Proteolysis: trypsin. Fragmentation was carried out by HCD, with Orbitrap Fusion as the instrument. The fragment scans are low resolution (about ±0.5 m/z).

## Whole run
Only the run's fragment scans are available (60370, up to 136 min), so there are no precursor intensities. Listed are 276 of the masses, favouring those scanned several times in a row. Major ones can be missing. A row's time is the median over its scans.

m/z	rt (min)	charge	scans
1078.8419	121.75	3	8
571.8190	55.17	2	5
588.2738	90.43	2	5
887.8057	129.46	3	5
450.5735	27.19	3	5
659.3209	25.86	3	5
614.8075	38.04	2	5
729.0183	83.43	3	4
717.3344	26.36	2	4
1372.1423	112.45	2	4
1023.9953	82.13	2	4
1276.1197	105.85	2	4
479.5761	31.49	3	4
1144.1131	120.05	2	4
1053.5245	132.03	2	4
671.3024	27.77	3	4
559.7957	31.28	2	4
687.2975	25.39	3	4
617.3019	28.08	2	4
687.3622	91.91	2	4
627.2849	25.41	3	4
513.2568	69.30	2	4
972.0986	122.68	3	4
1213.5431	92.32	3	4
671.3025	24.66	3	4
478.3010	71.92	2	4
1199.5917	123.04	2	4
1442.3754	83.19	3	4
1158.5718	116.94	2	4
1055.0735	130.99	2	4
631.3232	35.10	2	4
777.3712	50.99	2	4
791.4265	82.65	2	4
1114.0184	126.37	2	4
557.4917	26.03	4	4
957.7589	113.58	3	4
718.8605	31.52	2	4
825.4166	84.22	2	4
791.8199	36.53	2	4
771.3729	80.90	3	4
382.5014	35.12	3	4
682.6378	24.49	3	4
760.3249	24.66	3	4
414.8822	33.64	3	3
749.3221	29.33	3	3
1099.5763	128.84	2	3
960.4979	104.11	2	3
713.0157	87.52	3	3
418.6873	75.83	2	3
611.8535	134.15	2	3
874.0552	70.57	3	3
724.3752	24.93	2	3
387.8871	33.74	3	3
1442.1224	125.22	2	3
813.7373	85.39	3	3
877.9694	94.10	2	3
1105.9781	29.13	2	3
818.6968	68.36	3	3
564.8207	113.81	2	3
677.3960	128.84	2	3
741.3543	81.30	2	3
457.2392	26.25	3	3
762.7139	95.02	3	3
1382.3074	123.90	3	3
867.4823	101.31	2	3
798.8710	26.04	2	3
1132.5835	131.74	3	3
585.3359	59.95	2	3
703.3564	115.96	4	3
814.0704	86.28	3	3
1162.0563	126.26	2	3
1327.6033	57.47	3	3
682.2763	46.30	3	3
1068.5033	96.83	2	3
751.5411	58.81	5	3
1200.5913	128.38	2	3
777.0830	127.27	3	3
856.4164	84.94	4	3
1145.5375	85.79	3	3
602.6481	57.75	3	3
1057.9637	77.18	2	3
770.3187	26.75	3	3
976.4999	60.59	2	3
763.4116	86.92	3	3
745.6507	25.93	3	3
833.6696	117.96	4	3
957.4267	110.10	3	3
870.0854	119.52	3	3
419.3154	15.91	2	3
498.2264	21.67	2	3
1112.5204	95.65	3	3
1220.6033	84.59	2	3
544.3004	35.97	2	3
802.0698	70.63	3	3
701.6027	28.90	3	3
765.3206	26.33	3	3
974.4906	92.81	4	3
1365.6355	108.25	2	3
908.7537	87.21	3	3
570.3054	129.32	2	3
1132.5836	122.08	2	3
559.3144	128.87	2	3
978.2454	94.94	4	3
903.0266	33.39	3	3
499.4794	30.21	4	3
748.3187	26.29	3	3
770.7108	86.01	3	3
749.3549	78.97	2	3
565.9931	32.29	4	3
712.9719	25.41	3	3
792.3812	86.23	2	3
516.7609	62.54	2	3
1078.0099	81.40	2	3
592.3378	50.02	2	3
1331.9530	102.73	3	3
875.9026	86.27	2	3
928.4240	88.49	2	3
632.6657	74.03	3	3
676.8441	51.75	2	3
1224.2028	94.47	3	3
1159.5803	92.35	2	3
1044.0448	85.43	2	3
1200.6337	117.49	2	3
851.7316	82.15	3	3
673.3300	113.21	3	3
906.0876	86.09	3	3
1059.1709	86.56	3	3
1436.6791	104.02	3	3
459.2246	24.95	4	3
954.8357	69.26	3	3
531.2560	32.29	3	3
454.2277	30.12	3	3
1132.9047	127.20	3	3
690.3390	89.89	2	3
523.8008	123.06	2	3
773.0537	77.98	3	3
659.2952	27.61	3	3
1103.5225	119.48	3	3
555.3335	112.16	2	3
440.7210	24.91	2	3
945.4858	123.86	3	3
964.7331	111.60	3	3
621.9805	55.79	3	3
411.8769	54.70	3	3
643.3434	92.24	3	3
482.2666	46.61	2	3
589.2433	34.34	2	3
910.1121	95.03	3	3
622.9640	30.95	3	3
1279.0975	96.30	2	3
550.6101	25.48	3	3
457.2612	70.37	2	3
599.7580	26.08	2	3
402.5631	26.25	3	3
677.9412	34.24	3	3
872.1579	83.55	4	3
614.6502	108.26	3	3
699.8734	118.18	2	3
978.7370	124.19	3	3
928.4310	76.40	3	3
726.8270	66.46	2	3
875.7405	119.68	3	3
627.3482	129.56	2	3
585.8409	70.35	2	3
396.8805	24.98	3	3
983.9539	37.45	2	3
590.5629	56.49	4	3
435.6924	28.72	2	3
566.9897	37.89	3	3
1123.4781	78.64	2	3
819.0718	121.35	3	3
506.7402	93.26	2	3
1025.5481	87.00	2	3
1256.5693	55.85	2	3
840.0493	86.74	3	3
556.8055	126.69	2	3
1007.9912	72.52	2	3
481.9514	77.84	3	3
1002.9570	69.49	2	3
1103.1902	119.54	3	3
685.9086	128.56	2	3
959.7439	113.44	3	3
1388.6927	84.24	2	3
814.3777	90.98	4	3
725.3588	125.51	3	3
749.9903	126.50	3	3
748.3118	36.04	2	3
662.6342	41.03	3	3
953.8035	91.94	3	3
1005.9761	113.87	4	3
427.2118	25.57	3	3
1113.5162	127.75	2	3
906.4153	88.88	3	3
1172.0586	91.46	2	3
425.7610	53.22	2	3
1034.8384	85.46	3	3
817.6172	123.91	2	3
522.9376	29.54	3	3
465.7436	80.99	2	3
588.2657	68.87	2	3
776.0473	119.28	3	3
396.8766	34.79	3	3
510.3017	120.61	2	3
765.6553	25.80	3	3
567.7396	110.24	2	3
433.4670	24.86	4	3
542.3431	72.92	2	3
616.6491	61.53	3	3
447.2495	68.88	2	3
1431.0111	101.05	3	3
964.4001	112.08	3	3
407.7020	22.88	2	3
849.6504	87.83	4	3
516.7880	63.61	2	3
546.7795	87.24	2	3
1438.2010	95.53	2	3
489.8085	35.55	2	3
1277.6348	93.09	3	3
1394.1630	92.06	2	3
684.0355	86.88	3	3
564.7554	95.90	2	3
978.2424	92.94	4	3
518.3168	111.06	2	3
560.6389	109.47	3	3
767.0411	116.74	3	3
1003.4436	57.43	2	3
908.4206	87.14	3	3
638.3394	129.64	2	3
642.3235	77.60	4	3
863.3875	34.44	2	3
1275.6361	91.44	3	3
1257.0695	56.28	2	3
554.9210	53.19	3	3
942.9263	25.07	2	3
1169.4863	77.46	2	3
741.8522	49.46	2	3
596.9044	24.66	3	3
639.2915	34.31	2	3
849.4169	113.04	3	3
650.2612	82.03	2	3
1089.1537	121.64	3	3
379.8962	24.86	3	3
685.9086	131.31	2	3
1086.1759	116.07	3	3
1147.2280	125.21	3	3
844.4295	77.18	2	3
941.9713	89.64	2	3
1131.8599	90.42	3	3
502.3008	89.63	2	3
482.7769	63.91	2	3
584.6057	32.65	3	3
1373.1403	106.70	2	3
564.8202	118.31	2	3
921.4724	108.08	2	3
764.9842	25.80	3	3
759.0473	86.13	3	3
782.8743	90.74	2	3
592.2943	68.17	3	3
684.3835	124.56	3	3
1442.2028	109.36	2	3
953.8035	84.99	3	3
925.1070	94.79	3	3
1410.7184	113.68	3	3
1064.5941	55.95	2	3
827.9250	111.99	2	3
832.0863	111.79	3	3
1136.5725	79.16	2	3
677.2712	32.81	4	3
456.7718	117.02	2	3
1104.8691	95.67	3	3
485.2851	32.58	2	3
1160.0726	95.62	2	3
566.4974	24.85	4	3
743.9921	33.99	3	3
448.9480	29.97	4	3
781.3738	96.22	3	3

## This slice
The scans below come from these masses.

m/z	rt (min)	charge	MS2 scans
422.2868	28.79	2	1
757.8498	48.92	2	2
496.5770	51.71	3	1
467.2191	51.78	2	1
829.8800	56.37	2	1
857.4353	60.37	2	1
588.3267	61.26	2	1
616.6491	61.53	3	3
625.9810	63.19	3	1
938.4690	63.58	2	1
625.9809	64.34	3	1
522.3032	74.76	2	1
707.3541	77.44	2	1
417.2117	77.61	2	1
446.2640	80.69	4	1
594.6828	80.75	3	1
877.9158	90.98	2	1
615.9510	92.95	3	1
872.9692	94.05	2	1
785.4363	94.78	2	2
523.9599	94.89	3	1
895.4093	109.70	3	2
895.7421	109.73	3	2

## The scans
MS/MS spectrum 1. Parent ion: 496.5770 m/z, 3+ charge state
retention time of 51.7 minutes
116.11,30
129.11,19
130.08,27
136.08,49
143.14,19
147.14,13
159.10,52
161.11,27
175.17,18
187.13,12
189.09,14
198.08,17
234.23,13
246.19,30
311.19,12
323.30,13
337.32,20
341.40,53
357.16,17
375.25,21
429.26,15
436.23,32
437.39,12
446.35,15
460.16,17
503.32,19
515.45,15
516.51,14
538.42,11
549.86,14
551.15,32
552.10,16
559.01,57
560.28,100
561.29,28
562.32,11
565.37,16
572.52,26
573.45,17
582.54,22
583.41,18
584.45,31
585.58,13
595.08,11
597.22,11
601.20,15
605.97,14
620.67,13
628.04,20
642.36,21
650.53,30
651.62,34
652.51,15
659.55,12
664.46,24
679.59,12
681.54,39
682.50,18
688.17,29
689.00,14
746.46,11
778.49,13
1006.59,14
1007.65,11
Interpreted peaks: y1 (147.14); y2 (234.23); y3 (337.32); y4 (436.23); y5 (551.15); y6 (664.46); y7 (778.49); y8(2+) (446.35); y9 (1006.59); y10(2+) (572.52); y11(2+) (601.20); y12(2+) (650.53); b2 (189.09); b6 (597.22); b12(2+) (628.04); y1-H2O (129.11); a2 (161.11); y4 13C (437.39); y5 13C (552.10); y9 13C (1007.65)
Candidate peptides:
- STVGHDLNLDVCSK, highly likely, 90%

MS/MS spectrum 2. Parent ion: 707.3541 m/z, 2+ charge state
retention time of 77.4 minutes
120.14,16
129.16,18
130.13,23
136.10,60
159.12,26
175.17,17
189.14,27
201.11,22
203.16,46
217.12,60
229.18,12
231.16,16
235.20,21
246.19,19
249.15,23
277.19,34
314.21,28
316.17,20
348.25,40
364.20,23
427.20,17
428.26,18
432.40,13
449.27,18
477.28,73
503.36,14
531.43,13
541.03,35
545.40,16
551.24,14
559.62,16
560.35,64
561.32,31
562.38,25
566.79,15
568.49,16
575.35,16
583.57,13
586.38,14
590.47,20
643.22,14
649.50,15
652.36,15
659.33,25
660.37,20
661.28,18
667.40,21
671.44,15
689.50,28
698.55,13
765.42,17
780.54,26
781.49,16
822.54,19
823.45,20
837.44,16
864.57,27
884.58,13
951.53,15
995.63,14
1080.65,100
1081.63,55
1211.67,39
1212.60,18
Interpreted peaks: y2 (203.16); y8 (884.58); b2 (217.12); b3 (316.17); b6 (667.40); b7 (780.54); b8 (837.44); b9 (951.53); b10 (1080.65); b11 (1211.67); y5-NH3 (560.35); b6-H2O (649.50); a2 (189.14); b10(2+) or y10-H2O(2+) (541.03); precursor-H2O(2+) (698.55); y5-NH3 13C (561.32); b7 13C (781.49); b10 13C (1081.63); b11 13C (1212.60)
Candidate peptides:
- SEVLTHIGNEMLA, almost certain, 99%

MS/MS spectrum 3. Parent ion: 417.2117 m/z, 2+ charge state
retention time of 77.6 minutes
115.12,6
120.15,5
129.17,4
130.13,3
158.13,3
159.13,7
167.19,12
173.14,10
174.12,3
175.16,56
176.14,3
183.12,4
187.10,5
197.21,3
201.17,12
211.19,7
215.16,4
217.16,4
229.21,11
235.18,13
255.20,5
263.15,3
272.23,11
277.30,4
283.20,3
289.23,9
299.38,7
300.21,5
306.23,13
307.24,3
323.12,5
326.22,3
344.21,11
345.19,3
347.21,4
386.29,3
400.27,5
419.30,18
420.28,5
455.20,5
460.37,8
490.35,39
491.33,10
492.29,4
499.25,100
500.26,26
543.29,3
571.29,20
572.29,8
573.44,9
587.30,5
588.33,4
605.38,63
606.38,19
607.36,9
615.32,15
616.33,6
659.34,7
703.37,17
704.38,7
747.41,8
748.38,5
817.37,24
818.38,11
Interpreted peaks: y1 (175.16); y2 (272.23); y4 (490.35); y5 (605.38); b2 (229.21); b3 (344.21); b6 (659.34); y1-NH3 (158.13); y2-NH3 (255.20); y5-H2O (587.30); y6-NH3 (703.37); b2-H2O (211.19); a2 (201.17); imm F (120.15); y5 13C (606.38); y6-NH3 13C (704.38)
Candidate peptides:
- IDDFAPR, highly likely, 95%

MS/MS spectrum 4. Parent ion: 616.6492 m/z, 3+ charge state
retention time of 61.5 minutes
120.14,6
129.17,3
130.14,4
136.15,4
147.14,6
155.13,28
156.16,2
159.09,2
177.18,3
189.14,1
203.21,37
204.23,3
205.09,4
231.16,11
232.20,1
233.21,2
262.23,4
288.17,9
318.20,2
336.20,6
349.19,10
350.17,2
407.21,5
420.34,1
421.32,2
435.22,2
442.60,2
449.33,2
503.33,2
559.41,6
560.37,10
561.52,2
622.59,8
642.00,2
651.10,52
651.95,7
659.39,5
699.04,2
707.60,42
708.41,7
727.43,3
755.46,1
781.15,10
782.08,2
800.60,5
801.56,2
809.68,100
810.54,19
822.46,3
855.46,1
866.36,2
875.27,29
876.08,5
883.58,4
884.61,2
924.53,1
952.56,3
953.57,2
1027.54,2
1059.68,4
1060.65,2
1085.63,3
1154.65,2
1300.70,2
Interpreted peaks: y1 (147.14); y2 (262.23); y3 (349.19); y5 (559.41); y7 (727.43); y8 (883.58); y10 (1085.63); y12(2+) (622.59); y13 (1300.70); y13(2+) (651.10); y14(2+) (707.60); y15(2+) (781.15); y16(2+) (809.68); y17(2+) (875.27); b2 (231.16); b3 (288.17); b4 (435.22); y1-H2O (129.17); y1-NH3 (130.14); y16-H2O(2+) (800.60); a2 (203.21); a4 (407.21); imm F (120.14); y3 13C (350.17); y8 13C (884.61)
Candidate peptides:
- VMGFIGGTSDRPAPISDK, almost certain, 99%

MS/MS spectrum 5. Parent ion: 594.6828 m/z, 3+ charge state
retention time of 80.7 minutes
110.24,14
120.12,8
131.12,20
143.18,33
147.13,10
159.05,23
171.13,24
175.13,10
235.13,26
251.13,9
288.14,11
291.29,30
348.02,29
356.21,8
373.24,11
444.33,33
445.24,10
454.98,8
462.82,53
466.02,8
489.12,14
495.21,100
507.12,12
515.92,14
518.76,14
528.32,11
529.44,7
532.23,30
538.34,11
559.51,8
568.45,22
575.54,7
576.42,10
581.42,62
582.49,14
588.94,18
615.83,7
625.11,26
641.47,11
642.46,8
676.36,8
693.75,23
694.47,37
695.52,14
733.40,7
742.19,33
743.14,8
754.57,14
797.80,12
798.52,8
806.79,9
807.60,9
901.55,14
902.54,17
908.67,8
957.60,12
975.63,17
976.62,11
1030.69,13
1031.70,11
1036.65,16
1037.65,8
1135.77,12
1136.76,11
Interpreted peaks: y1 (175.13); y3 (373.24); y4 (444.33); y5 (581.42); y5(2+) (291.29); y6 (694.47); y8 (908.67); y8(2+) (454.98); y10 (1036.65); y10(2+) (518.76); y11 (1135.77); y11(2+) (568.45); y12(2+) (625.11); y13(2+) (693.75); y13(3+) (462.82); y14(2+) (742.19); y14(3+) (495.21); y15(2+) (806.79); y15(3+) (538.34); b2 (171.13); b10 (975.63); y3-NH3 (356.21); y11-H2O(2+) (559.51); y12-H2O(2+) (615.83); a2 (143.18); precursor-H2O(3+) (588.94); imm H (110.24); y4 13C (445.24); y5 13C (582.49); y6 13C (695.52); b10 13C (976.62); y10 13C (1037.65)
Candidate peptides:
- GIEPHLVGATILHAVVR, almost certain, 99%

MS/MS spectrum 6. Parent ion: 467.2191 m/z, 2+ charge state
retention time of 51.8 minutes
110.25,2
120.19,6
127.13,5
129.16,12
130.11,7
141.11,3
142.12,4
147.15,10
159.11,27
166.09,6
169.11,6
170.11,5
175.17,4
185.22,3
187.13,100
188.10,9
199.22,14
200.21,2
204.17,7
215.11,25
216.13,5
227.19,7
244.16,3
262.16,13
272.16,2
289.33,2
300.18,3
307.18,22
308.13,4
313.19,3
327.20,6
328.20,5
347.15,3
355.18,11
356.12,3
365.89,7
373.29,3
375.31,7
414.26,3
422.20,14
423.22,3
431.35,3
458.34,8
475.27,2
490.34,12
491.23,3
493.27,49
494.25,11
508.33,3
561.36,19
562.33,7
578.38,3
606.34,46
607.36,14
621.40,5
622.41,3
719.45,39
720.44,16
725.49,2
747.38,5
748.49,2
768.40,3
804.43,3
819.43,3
Interpreted peaks: y1 (147.15); y2 (262.16); y3 (375.31); y4 (490.34); y5 (561.36); y6 (747.38); y7 (804.43); b2 (187.13); b3 (373.29); y1-H2O (129.16); y2-H2O (244.16); b2-H2O (169.11); b3-H2O (355.18); precursor-H2O(2+) (458.34); b3-H2O 13C (356.12); y4 13C (491.23); y5 13C (562.33); y6 13C (748.49)
Candidate peptides:
- EGWADIDK, almost certain, 99%

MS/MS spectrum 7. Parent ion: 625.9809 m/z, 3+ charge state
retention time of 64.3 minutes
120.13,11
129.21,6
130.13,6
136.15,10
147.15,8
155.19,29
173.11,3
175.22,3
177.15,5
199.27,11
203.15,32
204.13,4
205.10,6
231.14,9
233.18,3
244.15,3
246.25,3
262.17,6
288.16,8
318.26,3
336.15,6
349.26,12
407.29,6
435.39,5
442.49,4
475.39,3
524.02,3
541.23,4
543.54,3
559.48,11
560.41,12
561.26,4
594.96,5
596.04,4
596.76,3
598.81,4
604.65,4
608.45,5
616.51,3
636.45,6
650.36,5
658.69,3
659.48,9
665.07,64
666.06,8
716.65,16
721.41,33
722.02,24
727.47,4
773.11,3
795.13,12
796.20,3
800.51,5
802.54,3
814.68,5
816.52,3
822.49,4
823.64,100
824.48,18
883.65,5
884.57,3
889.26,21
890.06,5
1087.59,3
Relative to scan 4, this peptide measures about 28.00 Da heavier. Recurring here: scan 4's b3, b4, y1, y2, y3, y5, y7 and y8. Shifted by that mass, divided by the ion's charge: scan 4's y12(2+) to 636.45, y13(2+) to 665.07, y14(2+) to 721.41, y15(2+) to 795.13, y16(2+) to 823.64.
Interpreted peaks: y1 (147.15); y2 (262.17); y3 (349.26); y3(2+) (175.22); y5 (559.48); y7 (727.47); y8 (883.65); y12(2+) (636.45); y13(2+) (665.07); y14(2+) (721.41); y15(2+) (795.13); y16(2+) (823.64); y17(2+) (889.26); b2 (231.14); b3 (288.16); b4 (435.39); b13(2+) (659.48); y1-H2O (129.21); y2-H2O (244.15); a2 (203.15); a4 (407.29); imm F (120.13); y8 13C (884.57)
Candidate peptides:
- VMGFIGGT[Formyl]SDRPAPISDK, about even, 55%
- VMGFIGGTS[Formyl]DRPAPISDK, less likely, 35%
The doubt is over which residue is modified.

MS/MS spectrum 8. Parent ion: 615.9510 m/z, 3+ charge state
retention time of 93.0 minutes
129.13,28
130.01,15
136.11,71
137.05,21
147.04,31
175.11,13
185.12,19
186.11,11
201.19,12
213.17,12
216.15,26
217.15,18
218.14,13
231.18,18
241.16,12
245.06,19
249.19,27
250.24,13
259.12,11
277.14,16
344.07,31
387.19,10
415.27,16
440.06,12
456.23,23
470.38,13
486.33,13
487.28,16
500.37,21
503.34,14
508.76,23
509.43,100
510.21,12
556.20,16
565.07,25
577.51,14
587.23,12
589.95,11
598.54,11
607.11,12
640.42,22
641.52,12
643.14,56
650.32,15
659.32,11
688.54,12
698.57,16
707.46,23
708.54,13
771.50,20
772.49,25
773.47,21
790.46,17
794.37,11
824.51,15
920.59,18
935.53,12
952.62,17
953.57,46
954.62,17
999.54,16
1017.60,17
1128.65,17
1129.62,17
Interpreted peaks: y1 (147.04); y5 (503.34); y6 (640.42); y7 (771.50); y9 (999.54); y9(2+) (500.37); y10 (1128.65); y10(2+) (565.07); y12(2+) (643.14); y13(2+) (707.46); y15(2+) (794.37); b2 (259.12); y1-H2O (129.13); y2-NH3 (201.19); y5-NH3 (486.33); b2-H2O (241.16); b3-H2O (344.07); a2 (231.18); b8-H2O(2+) or b4-H2O (415.27); y6 13C (641.52)
Candidate peptides:
- EECAEGVEDIMHTLAAK, highly likely, 90%

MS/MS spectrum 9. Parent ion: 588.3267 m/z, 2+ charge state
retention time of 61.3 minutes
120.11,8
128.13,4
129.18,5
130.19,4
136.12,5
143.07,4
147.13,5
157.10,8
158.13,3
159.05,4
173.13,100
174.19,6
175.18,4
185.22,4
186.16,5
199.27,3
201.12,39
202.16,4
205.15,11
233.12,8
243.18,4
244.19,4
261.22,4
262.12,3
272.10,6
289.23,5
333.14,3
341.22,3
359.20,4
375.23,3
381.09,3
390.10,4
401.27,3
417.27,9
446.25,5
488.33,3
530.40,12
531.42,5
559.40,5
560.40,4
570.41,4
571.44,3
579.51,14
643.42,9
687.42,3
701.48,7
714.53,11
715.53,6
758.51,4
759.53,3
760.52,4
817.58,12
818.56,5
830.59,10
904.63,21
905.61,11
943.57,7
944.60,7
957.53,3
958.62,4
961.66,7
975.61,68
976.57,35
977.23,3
Interpreted peaks: y1 (147.13); y3 (289.23); y4 (417.27); y5 (530.40); y6 (643.42); y7 (714.53); y8 (817.58); y9 (904.63); y10 (975.61); y10(2+) (488.33); b2 (201.12); b4 (359.20); y1-H2O (129.18); y10-H2O (957.53); b4-H2O (341.22); a2 (173.13); a3 (244.19); precursor-H2O(2+) (579.51); y5 13C (531.42); y7 13C (715.53); y8 13C (818.56); y9 13C (905.61); y10 13C (976.57)
Candidate peptides:
- TVASCALLQAAK, highly likely, 90%

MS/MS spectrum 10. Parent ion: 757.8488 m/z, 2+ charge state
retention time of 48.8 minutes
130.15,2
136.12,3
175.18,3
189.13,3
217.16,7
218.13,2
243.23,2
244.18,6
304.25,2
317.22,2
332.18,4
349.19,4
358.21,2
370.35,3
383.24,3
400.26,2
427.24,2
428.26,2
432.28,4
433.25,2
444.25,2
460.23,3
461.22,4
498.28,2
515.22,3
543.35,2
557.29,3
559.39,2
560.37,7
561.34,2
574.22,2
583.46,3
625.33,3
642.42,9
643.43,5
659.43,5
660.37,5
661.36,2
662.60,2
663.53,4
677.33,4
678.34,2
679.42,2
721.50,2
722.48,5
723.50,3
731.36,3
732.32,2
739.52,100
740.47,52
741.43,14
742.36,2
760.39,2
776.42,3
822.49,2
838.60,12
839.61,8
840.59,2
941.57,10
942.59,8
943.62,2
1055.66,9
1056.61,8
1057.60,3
Interpreted peaks: y1 (175.18); y5 (642.42); y6 (739.52); y6(2+) (370.35); y7 (838.60); y8 (941.57); y9 (1055.66); b2 (217.16); b3 (332.18); b4 (460.23); b6 (677.33); b7 (776.42); y5-NH3 (625.33); y6-H2O (721.50); y6-NH3 (722.48); b5-NH3 (557.29); b6-H2O (659.43); a2 (189.13); b6 13C (678.34); y6-NH3 13C (723.50); y6 13C (740.47); y7 13C (839.61)
Candidate peptides:
- SEDQNCVPPLQER, highly likely, 90%

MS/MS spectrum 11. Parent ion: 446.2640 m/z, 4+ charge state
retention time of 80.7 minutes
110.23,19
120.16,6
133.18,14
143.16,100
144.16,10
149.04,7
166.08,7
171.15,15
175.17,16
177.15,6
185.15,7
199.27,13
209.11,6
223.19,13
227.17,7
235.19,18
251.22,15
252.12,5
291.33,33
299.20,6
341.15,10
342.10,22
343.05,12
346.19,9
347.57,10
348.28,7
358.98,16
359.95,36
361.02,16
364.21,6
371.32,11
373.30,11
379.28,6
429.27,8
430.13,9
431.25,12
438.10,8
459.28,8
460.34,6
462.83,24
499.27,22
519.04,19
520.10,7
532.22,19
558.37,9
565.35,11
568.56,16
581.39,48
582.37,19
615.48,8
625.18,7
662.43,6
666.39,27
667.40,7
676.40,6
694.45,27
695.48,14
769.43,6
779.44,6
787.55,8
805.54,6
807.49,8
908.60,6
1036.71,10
The same neutral mass as scan 5, in a different charge state and at about the same time. Shared peaks include scan 5's y5(2+), y6, y8, y10, y10(2+), y11(2+), y12(2+) and y13(3+).
Interpreted peaks: y1 (175.17); y3 (373.30); y5 (581.39); y5(2+) (291.33); y6 (694.45); y7 (807.49); y8 (908.60); y10 (1036.71); y10(2+) (519.04); y11(2+) (568.56); y12(2+) (625.18); y13(3+) (462.83); b2 (171.15); b9(2+) (438.10); y6-H2O (676.40); a2 (143.16); imm H (110.23); y5 13C (582.37); y6 13C (695.48)
Candidate peptides:
- GIEPHLVGATILHAVVR, almost certain, 99%

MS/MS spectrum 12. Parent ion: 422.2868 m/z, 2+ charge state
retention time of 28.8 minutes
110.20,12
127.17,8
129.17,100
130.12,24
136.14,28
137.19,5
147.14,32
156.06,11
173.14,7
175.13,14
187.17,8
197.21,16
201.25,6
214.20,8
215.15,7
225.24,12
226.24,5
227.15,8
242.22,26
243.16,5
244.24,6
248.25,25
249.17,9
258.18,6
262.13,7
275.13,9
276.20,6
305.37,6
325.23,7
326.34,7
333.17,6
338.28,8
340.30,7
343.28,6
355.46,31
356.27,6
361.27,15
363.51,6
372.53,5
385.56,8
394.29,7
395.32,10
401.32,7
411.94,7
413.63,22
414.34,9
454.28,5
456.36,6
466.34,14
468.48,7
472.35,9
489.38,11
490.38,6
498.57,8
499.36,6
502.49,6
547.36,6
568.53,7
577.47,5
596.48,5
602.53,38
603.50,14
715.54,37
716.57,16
Interpreted peaks: y1 (147.14); y2 (248.25); y3 (361.27); y4 (489.38); y5 (602.53); y6 (715.54); b2 (242.22); b3 (355.46); b5 (596.48); y1-H2O (129.17); y3-H2O (343.28); y4-NH3 (472.35); b2-NH3 (225.24); b3-NH3 (338.28); b4-NH3 (466.34); a2 (214.20); a5 (568.53); precursor-H2O(2+) (413.63); b3 13C (356.27); y5 13C (603.50); y6 13C (716.57)
Candidate peptides:
- KLLQITK, almost certain, 99%

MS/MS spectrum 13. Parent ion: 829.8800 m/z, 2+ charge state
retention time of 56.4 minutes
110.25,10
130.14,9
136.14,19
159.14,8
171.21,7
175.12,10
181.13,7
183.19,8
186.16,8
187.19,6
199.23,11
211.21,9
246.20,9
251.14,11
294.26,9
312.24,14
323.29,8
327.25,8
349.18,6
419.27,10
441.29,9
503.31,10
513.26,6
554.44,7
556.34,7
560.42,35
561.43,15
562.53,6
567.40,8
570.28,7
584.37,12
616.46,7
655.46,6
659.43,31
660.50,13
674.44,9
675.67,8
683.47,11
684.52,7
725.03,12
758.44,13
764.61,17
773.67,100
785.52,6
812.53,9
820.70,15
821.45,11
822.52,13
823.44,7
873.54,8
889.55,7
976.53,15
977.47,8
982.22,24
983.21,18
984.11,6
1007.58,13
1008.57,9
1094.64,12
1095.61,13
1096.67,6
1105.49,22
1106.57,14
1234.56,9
Interpreted peaks: y5 (419.27); y6 (556.34); y7 (659.43); y8 (758.44); y10 (976.53); y11 (1105.49); y12 (1234.56); y13(2+) (674.44); y14(2+) (725.03); y15(2+) (773.67); b2 (211.21); b3 (312.24); b5 (554.44); b6 (683.47); y1-NH3 (130.14); y15-H2O(2+) (764.61); b3-H2O (294.26); a2 (183.19); a6 (655.46); imm H (110.25); y7 13C (660.50); y10 13C (977.47); y11 13C (1106.57)
Candidate peptides:
- IPTLEECDVCHGSGAK, highly likely, 90%

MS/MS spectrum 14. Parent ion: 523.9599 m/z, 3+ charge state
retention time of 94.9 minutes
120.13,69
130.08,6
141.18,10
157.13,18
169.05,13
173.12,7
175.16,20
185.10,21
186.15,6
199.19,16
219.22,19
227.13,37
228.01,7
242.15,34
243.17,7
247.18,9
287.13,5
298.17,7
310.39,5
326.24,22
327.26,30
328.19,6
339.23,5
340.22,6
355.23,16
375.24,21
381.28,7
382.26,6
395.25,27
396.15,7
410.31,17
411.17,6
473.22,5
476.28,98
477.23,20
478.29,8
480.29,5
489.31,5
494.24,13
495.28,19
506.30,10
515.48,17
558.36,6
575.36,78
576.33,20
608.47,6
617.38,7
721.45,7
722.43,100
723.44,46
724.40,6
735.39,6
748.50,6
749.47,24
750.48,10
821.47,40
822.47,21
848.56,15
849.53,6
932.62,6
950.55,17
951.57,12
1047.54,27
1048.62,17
Interpreted peaks: y1 (175.16); y3 (375.24); y4 (476.28); y5 (575.36); y6 (722.43); y7 (821.47); y8 (950.55); y9 (1047.54); y11(2+) (608.47); b2 (185.10); b3 (242.15); b4 (355.23); b8 (749.47); b9 (848.56); y2-NH3 (287.13); y5-NH3 (558.36); y8-H2O (932.62); y9-H2O(2+) (515.48); b10-H2O(2+) (489.31); a4 (327.26); a2 or y1-H2O (157.13); imm F (120.13); y4 13C (477.23); y5 13C (576.33); y6 13C (723.44); b8 13C (750.48); y7 13C (822.47); b9 13C (849.53); y8 13C (951.57); y9 13C (1048.62)
Candidate peptides:
- IAGLPAPEVFVTAER, almost certain, 99%

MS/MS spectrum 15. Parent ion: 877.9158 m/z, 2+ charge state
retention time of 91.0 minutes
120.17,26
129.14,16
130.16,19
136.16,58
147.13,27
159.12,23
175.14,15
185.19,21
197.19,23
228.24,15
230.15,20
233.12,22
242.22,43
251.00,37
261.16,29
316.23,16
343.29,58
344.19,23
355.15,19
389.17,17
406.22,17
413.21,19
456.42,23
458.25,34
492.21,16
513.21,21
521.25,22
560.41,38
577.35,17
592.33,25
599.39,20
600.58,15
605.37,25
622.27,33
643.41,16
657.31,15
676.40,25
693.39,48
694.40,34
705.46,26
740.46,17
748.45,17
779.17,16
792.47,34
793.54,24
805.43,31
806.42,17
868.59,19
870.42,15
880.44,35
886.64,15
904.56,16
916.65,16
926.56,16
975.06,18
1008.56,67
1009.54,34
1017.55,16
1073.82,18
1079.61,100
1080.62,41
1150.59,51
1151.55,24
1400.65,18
Interpreted peaks: y1 (175.14); y3 (406.22); y4 (521.25); y5 (622.27); y6 (693.39); y7 (792.47); y9 (1008.56); y10 (1079.61); y11 (1150.59); y13 (1400.65); b3 (242.22); b5 (458.25); b6 (605.37); b7 (676.40); y3-NH3 (389.17); a6 (577.35); imm F (120.17); y9 13C (1009.54); y10 13C (1080.62); y11 13C (1151.55)
Candidate peptides:
- AAVLCFAAESVATDCQR, highly likely, 90%

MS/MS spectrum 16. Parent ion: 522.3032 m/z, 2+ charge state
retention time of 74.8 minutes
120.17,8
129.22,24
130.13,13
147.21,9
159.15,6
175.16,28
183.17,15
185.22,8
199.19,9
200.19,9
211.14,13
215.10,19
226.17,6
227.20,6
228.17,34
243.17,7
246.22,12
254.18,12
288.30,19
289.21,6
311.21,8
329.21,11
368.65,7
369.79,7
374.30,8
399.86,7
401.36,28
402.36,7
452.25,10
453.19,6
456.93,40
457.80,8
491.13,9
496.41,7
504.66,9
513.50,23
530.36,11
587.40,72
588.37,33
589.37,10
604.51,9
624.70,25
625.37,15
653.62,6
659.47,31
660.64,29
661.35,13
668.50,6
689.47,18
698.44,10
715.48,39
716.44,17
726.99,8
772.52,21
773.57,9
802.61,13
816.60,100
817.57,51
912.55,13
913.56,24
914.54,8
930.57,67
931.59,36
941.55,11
Interpreted peaks: y1 (175.16); y2 (288.30); y4 (530.36); y5 (587.40); y6 (715.48); y7 (802.61); b3 (329.21); y6-NH3 (698.44); b3-H2O (311.21); b5-H2O (496.41); precursor-H2O(2+) (513.50); y5 13C (588.37); y6 13C (716.44)
Candidate peptides:
- QISKGNQIR, almost certain, 99%

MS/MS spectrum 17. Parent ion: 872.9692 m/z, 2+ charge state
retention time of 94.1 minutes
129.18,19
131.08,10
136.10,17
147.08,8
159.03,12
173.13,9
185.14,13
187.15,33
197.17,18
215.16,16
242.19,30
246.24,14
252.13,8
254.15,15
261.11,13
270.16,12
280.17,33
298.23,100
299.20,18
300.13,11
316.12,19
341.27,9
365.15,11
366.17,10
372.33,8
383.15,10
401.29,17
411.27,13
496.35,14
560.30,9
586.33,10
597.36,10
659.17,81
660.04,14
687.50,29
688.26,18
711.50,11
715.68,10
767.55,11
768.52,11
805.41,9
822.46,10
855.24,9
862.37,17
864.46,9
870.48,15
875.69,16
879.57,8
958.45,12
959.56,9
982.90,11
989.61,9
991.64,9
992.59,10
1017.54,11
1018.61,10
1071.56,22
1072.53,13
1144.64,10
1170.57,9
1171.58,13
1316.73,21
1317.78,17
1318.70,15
Interpreted peaks: y1 (147.08); y2 (246.24); y4 (496.35); y5 (597.36); y7 (767.55); y8 (870.48); y9 (1017.54); y12 (1316.73); y12(2+) (659.17); y13(2+) (715.68); b2 (215.16); b3 (316.12); y1-H2O (129.18); y3-H2O (341.27); b2-H2O (197.17); b3-H2O (298.23); b4-H2O (411.27); a2 (187.15); a4 (401.29); y12 13C (1317.78)
Candidate peptides:
- LTTLPSDFCGLTHLVK, highly likely, 90%

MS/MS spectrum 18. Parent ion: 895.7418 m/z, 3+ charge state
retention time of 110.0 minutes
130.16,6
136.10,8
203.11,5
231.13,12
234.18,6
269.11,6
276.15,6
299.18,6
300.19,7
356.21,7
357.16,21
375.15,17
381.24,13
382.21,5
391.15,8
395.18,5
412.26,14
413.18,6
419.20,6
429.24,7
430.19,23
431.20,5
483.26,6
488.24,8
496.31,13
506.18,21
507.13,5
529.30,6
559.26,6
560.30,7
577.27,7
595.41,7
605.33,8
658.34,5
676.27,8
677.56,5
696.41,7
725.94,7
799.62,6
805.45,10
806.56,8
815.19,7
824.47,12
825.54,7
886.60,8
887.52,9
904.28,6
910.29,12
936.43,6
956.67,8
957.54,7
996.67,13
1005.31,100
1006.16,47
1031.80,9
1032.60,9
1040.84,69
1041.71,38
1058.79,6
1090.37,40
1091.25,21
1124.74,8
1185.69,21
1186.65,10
Interpreted peaks: y2 (234.18); y3 (381.24); y4 (496.31); y5 (595.41); y8 (886.60); y11 (1185.69); y13(2+) (725.94); y17(2+) (956.67); y18(2+) (1005.31); y19(2+) (1040.84); y20(2+) (1090.37); b2 (231.13); b4 (375.15); b5 (506.18); b6 (605.33); b7 (676.27); y1-NH3 (130.16); y19-H2O(2+) (1031.80); b3-H2O (300.19); b4-H2O (357.16); b5-H2O (488.24); b7-H2O (658.34); a2 (203.11); b5 13C (507.13); y11 13C (1186.65)
Candidate peptides:
- DDSGMVAPSNIFHQPMASGFVDFSK via the M+1 peak, highly likely, 85%

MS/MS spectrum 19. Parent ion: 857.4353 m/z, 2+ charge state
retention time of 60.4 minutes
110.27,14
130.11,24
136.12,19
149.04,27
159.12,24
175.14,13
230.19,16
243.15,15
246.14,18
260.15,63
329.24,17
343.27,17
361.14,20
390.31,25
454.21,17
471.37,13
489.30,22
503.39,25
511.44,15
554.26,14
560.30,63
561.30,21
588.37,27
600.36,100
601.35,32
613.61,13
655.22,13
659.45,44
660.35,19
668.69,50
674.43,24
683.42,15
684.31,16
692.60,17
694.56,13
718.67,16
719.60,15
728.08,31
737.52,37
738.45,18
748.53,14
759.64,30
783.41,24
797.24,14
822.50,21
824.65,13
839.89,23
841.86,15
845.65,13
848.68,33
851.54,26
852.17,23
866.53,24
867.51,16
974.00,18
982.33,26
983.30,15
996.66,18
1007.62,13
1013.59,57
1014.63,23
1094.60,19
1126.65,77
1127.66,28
Interpreted peaks: y3 (390.31); y4 (503.39); y5 (600.36); y6 (737.52); y7 (866.53); y8 (1013.59); y9 (1126.65); y10(2+) (613.61); y12(2+) (728.08); b2 (260.15); b3 (361.14); b4 (489.30); b5 (588.37); b2-NH3 (243.15); b3-H2O (343.27); b4-H2O (471.37); b6-H2O (683.42); precursor-H2O(2+) (848.68); imm H (110.27); y5 13C (601.35); y6 13C (738.45); y7 13C (867.51); y8 13C (1014.63); y9 13C (1127.66)
Candidate peptides:
- MQTQVLFEHPLNEK, almost certain, 99%

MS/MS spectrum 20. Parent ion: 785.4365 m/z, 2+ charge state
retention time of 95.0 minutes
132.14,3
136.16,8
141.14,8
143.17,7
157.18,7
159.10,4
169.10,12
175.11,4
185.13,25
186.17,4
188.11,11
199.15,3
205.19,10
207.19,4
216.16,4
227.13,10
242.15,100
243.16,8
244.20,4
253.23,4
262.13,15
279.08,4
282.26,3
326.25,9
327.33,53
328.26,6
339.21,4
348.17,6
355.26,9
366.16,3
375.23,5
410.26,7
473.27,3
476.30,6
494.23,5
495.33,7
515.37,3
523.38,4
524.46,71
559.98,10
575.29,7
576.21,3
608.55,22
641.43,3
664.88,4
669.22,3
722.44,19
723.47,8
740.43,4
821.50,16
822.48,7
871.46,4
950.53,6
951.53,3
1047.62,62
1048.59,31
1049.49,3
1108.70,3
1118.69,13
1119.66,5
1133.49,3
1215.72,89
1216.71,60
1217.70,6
The same neutral mass as scan 14, at another charge and at about the same time. The peaks in common include scan 14's y3, y4, y5, y6, y7, y8, y9 and y11(2+).
Interpreted peaks: y1 (175.11); y3 (375.23); y4 (476.30); y5 (575.29); y6 (722.44); y7 (821.50); y8 (950.53); y9 (1047.62); y9(2+) (524.46); y10 (1118.69); y10(2+) (559.98); y11 (1215.72); y11(2+) (608.55); y12(2+) (664.88); b2 (185.13); b3 (242.15); b4 (355.26); b6 (523.38); a4 (327.33); a6 (495.33); y5 13C (576.21); y6 13C (723.47); y7 13C (822.48); y8 13C (951.53); y9 13C (1048.59); y10 13C (1119.66); y11 13C (1216.71)
Candidate peptides:
- IAGLPAPEVFVTAER, almost certain, 99%

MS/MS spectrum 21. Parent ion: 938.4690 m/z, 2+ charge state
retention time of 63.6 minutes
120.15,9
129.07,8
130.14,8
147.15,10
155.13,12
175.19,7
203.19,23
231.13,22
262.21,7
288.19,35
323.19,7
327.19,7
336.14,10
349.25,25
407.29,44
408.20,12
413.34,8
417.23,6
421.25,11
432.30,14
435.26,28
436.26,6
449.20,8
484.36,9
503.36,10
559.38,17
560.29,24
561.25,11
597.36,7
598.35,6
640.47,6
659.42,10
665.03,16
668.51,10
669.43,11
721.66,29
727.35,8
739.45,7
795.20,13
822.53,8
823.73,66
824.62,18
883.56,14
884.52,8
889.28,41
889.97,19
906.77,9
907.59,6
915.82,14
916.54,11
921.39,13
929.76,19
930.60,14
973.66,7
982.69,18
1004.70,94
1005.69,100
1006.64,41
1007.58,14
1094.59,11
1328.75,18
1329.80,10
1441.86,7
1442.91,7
Relative to scan 4, this peptide measures about 28.00 Da heavier. The peaks in common include that scan's b3, b4, y1, y2, y3, y5, y7 and y8. Shifted by that mass, divided by the ion's charge: that scan's y13 to 1328.75, y13(2+) to 665.03, y14(2+) to 721.66, y15(2+) to 795.20, y16(2+) to 823.73.
Interpreted peaks: y1 (147.15); y2 (262.21); y3 (349.25); y5 (559.38); y7 (727.35); y8 (883.56); y13 (1328.75); y13(2+) (665.03); y14 (1441.86); y14(2+) (721.66); y15(2+) (795.20); y16(2+) (823.73); y17(2+) (889.28); b2 (231.13); b3 (288.19); b4 (435.26); b13(2+) (659.42); y1-H2O (129.07); b4-H2O (417.23); a2 (203.19); a4 (407.29); precursor-H2O(2+) (929.76); imm F (120.15); b4 13C (436.26); y8 13C (884.52); y13 13C (1329.80); y14 13C (1442.91)
Candidate peptides:
- VMGFIGGTS[Formyl]DRPAPISDK, about even, 55%
- VMGFIGGT[Formyl]SDRPAPISDK, less likely, 30%
The doubt is over which residue is modified.

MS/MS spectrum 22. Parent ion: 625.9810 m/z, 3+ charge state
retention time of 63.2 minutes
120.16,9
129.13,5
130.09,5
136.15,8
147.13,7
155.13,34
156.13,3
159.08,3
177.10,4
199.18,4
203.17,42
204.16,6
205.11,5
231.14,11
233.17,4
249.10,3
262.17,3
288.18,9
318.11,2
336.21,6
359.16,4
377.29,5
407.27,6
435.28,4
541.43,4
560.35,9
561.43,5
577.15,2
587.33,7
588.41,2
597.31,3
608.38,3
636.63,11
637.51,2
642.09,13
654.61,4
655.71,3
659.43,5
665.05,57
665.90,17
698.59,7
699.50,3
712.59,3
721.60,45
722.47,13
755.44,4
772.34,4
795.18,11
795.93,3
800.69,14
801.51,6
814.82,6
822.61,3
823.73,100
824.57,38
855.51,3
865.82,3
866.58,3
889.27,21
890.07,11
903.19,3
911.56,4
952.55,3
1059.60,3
Compared with scan 4, the neutral mass is about 28.00 Da heavier. The peaks in common include that scan's b2, b3, b4, y1 and y2. Moved by the same mass, divided by the ion's charge: that scan's y3 to 377.29, y7 to 755.44, y8 to 911.56, y13(2+) to 665.05, y14(2+) to 721.60.
Interpreted peaks: y1 (147.13); y2 (262.17); y3 (377.29); y7 (755.44); y8 (911.56); y13(2+) (665.05); y14(2+) (721.60); y15(2+) (795.18); y16(2+) (823.73); y17(2+) (889.27); b2 (231.14); b3 (288.18); b4 (435.28); y1-H2O (129.13); y3-H2O (359.16); a2 (203.17); y12(2+) or b13-H2O(2+) (636.63); imm F (120.16)
Candidate peptides:
- VMGFIGGTSDRPAPIS[Formyl]DK, highly likely, 90%

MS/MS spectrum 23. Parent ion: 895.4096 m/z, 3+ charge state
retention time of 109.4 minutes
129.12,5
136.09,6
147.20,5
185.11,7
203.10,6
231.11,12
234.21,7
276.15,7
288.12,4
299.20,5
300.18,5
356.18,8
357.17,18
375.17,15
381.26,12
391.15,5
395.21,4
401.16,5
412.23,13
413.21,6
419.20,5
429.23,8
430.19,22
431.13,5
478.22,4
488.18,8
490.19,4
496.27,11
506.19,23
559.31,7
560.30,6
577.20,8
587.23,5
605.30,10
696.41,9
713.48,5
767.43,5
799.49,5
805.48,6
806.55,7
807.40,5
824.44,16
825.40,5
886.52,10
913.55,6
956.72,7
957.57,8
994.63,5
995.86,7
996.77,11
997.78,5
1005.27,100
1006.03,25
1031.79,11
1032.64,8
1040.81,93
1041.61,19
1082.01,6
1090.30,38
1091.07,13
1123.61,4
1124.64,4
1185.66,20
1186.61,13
Interpreted peaks: y1 (147.20); y2 (234.21); y3 (381.26); y4 (496.27); y8 (886.52); y9 (957.57); y11 (1185.66); y17(2+) (956.72); y18(2+) (1005.27); y19(2+) (1040.81); y20(2+) (1090.30); b2 (231.11); b4 (375.17); b5 (506.19); b6 (605.30); y1-H2O (129.12); y19-H2O(2+) (1031.79); b3-H2O (300.18); b4-H2O (357.17); b5-H2O (488.18); b6-H2O (587.23); a2 (203.10); y11 13C (1186.61)
Candidate peptides:
- DDSGMVAPSNIFHQPMASGFVDFSK, almost certain, 99%

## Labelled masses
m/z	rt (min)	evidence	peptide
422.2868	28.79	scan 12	KLLQITK
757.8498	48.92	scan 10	SEDQNCVPPLQER
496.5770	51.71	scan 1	STVGHDLNLDVCSK
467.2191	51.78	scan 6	EGWADIDK
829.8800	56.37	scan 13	IPTLEECDVCHGSGAK
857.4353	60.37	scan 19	MQTQVLFEHPLNEK
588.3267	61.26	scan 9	TVASCALLQAAK
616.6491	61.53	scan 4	VMGFIGGTSDRPAPISDK
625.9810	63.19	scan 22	VMGFIGGTSDRPAPIS[Formyl]DK
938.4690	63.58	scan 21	VMGFIGGTS[Formyl]DRPAPISDK (site uncertain)
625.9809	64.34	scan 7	VMGFIGGT[Formyl]SDRPAPISDK (site uncertain)
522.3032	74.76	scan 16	QISKGNQIR
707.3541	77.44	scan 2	SEVLTHIGNEMLA
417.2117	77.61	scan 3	IDDFAPR
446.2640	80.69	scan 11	GIEPHLVGATILHAVVR
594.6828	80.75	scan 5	GIEPHLVGATILHAVVR
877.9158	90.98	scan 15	AAVLCFAAESVATDCQR
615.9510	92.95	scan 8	EECAEGVEDIMHTLAAK
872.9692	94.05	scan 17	LTTLPSDFCGLTHLVK
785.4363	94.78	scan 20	IAGLPAPEVFVTAER
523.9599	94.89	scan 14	IAGLPAPEVFVTAER
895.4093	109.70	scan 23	DDSGMVAPSNIFHQPMASGFVDFSK
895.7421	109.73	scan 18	DDSGMVAPSNIFHQPMASGFVDFSK via the M+1 peak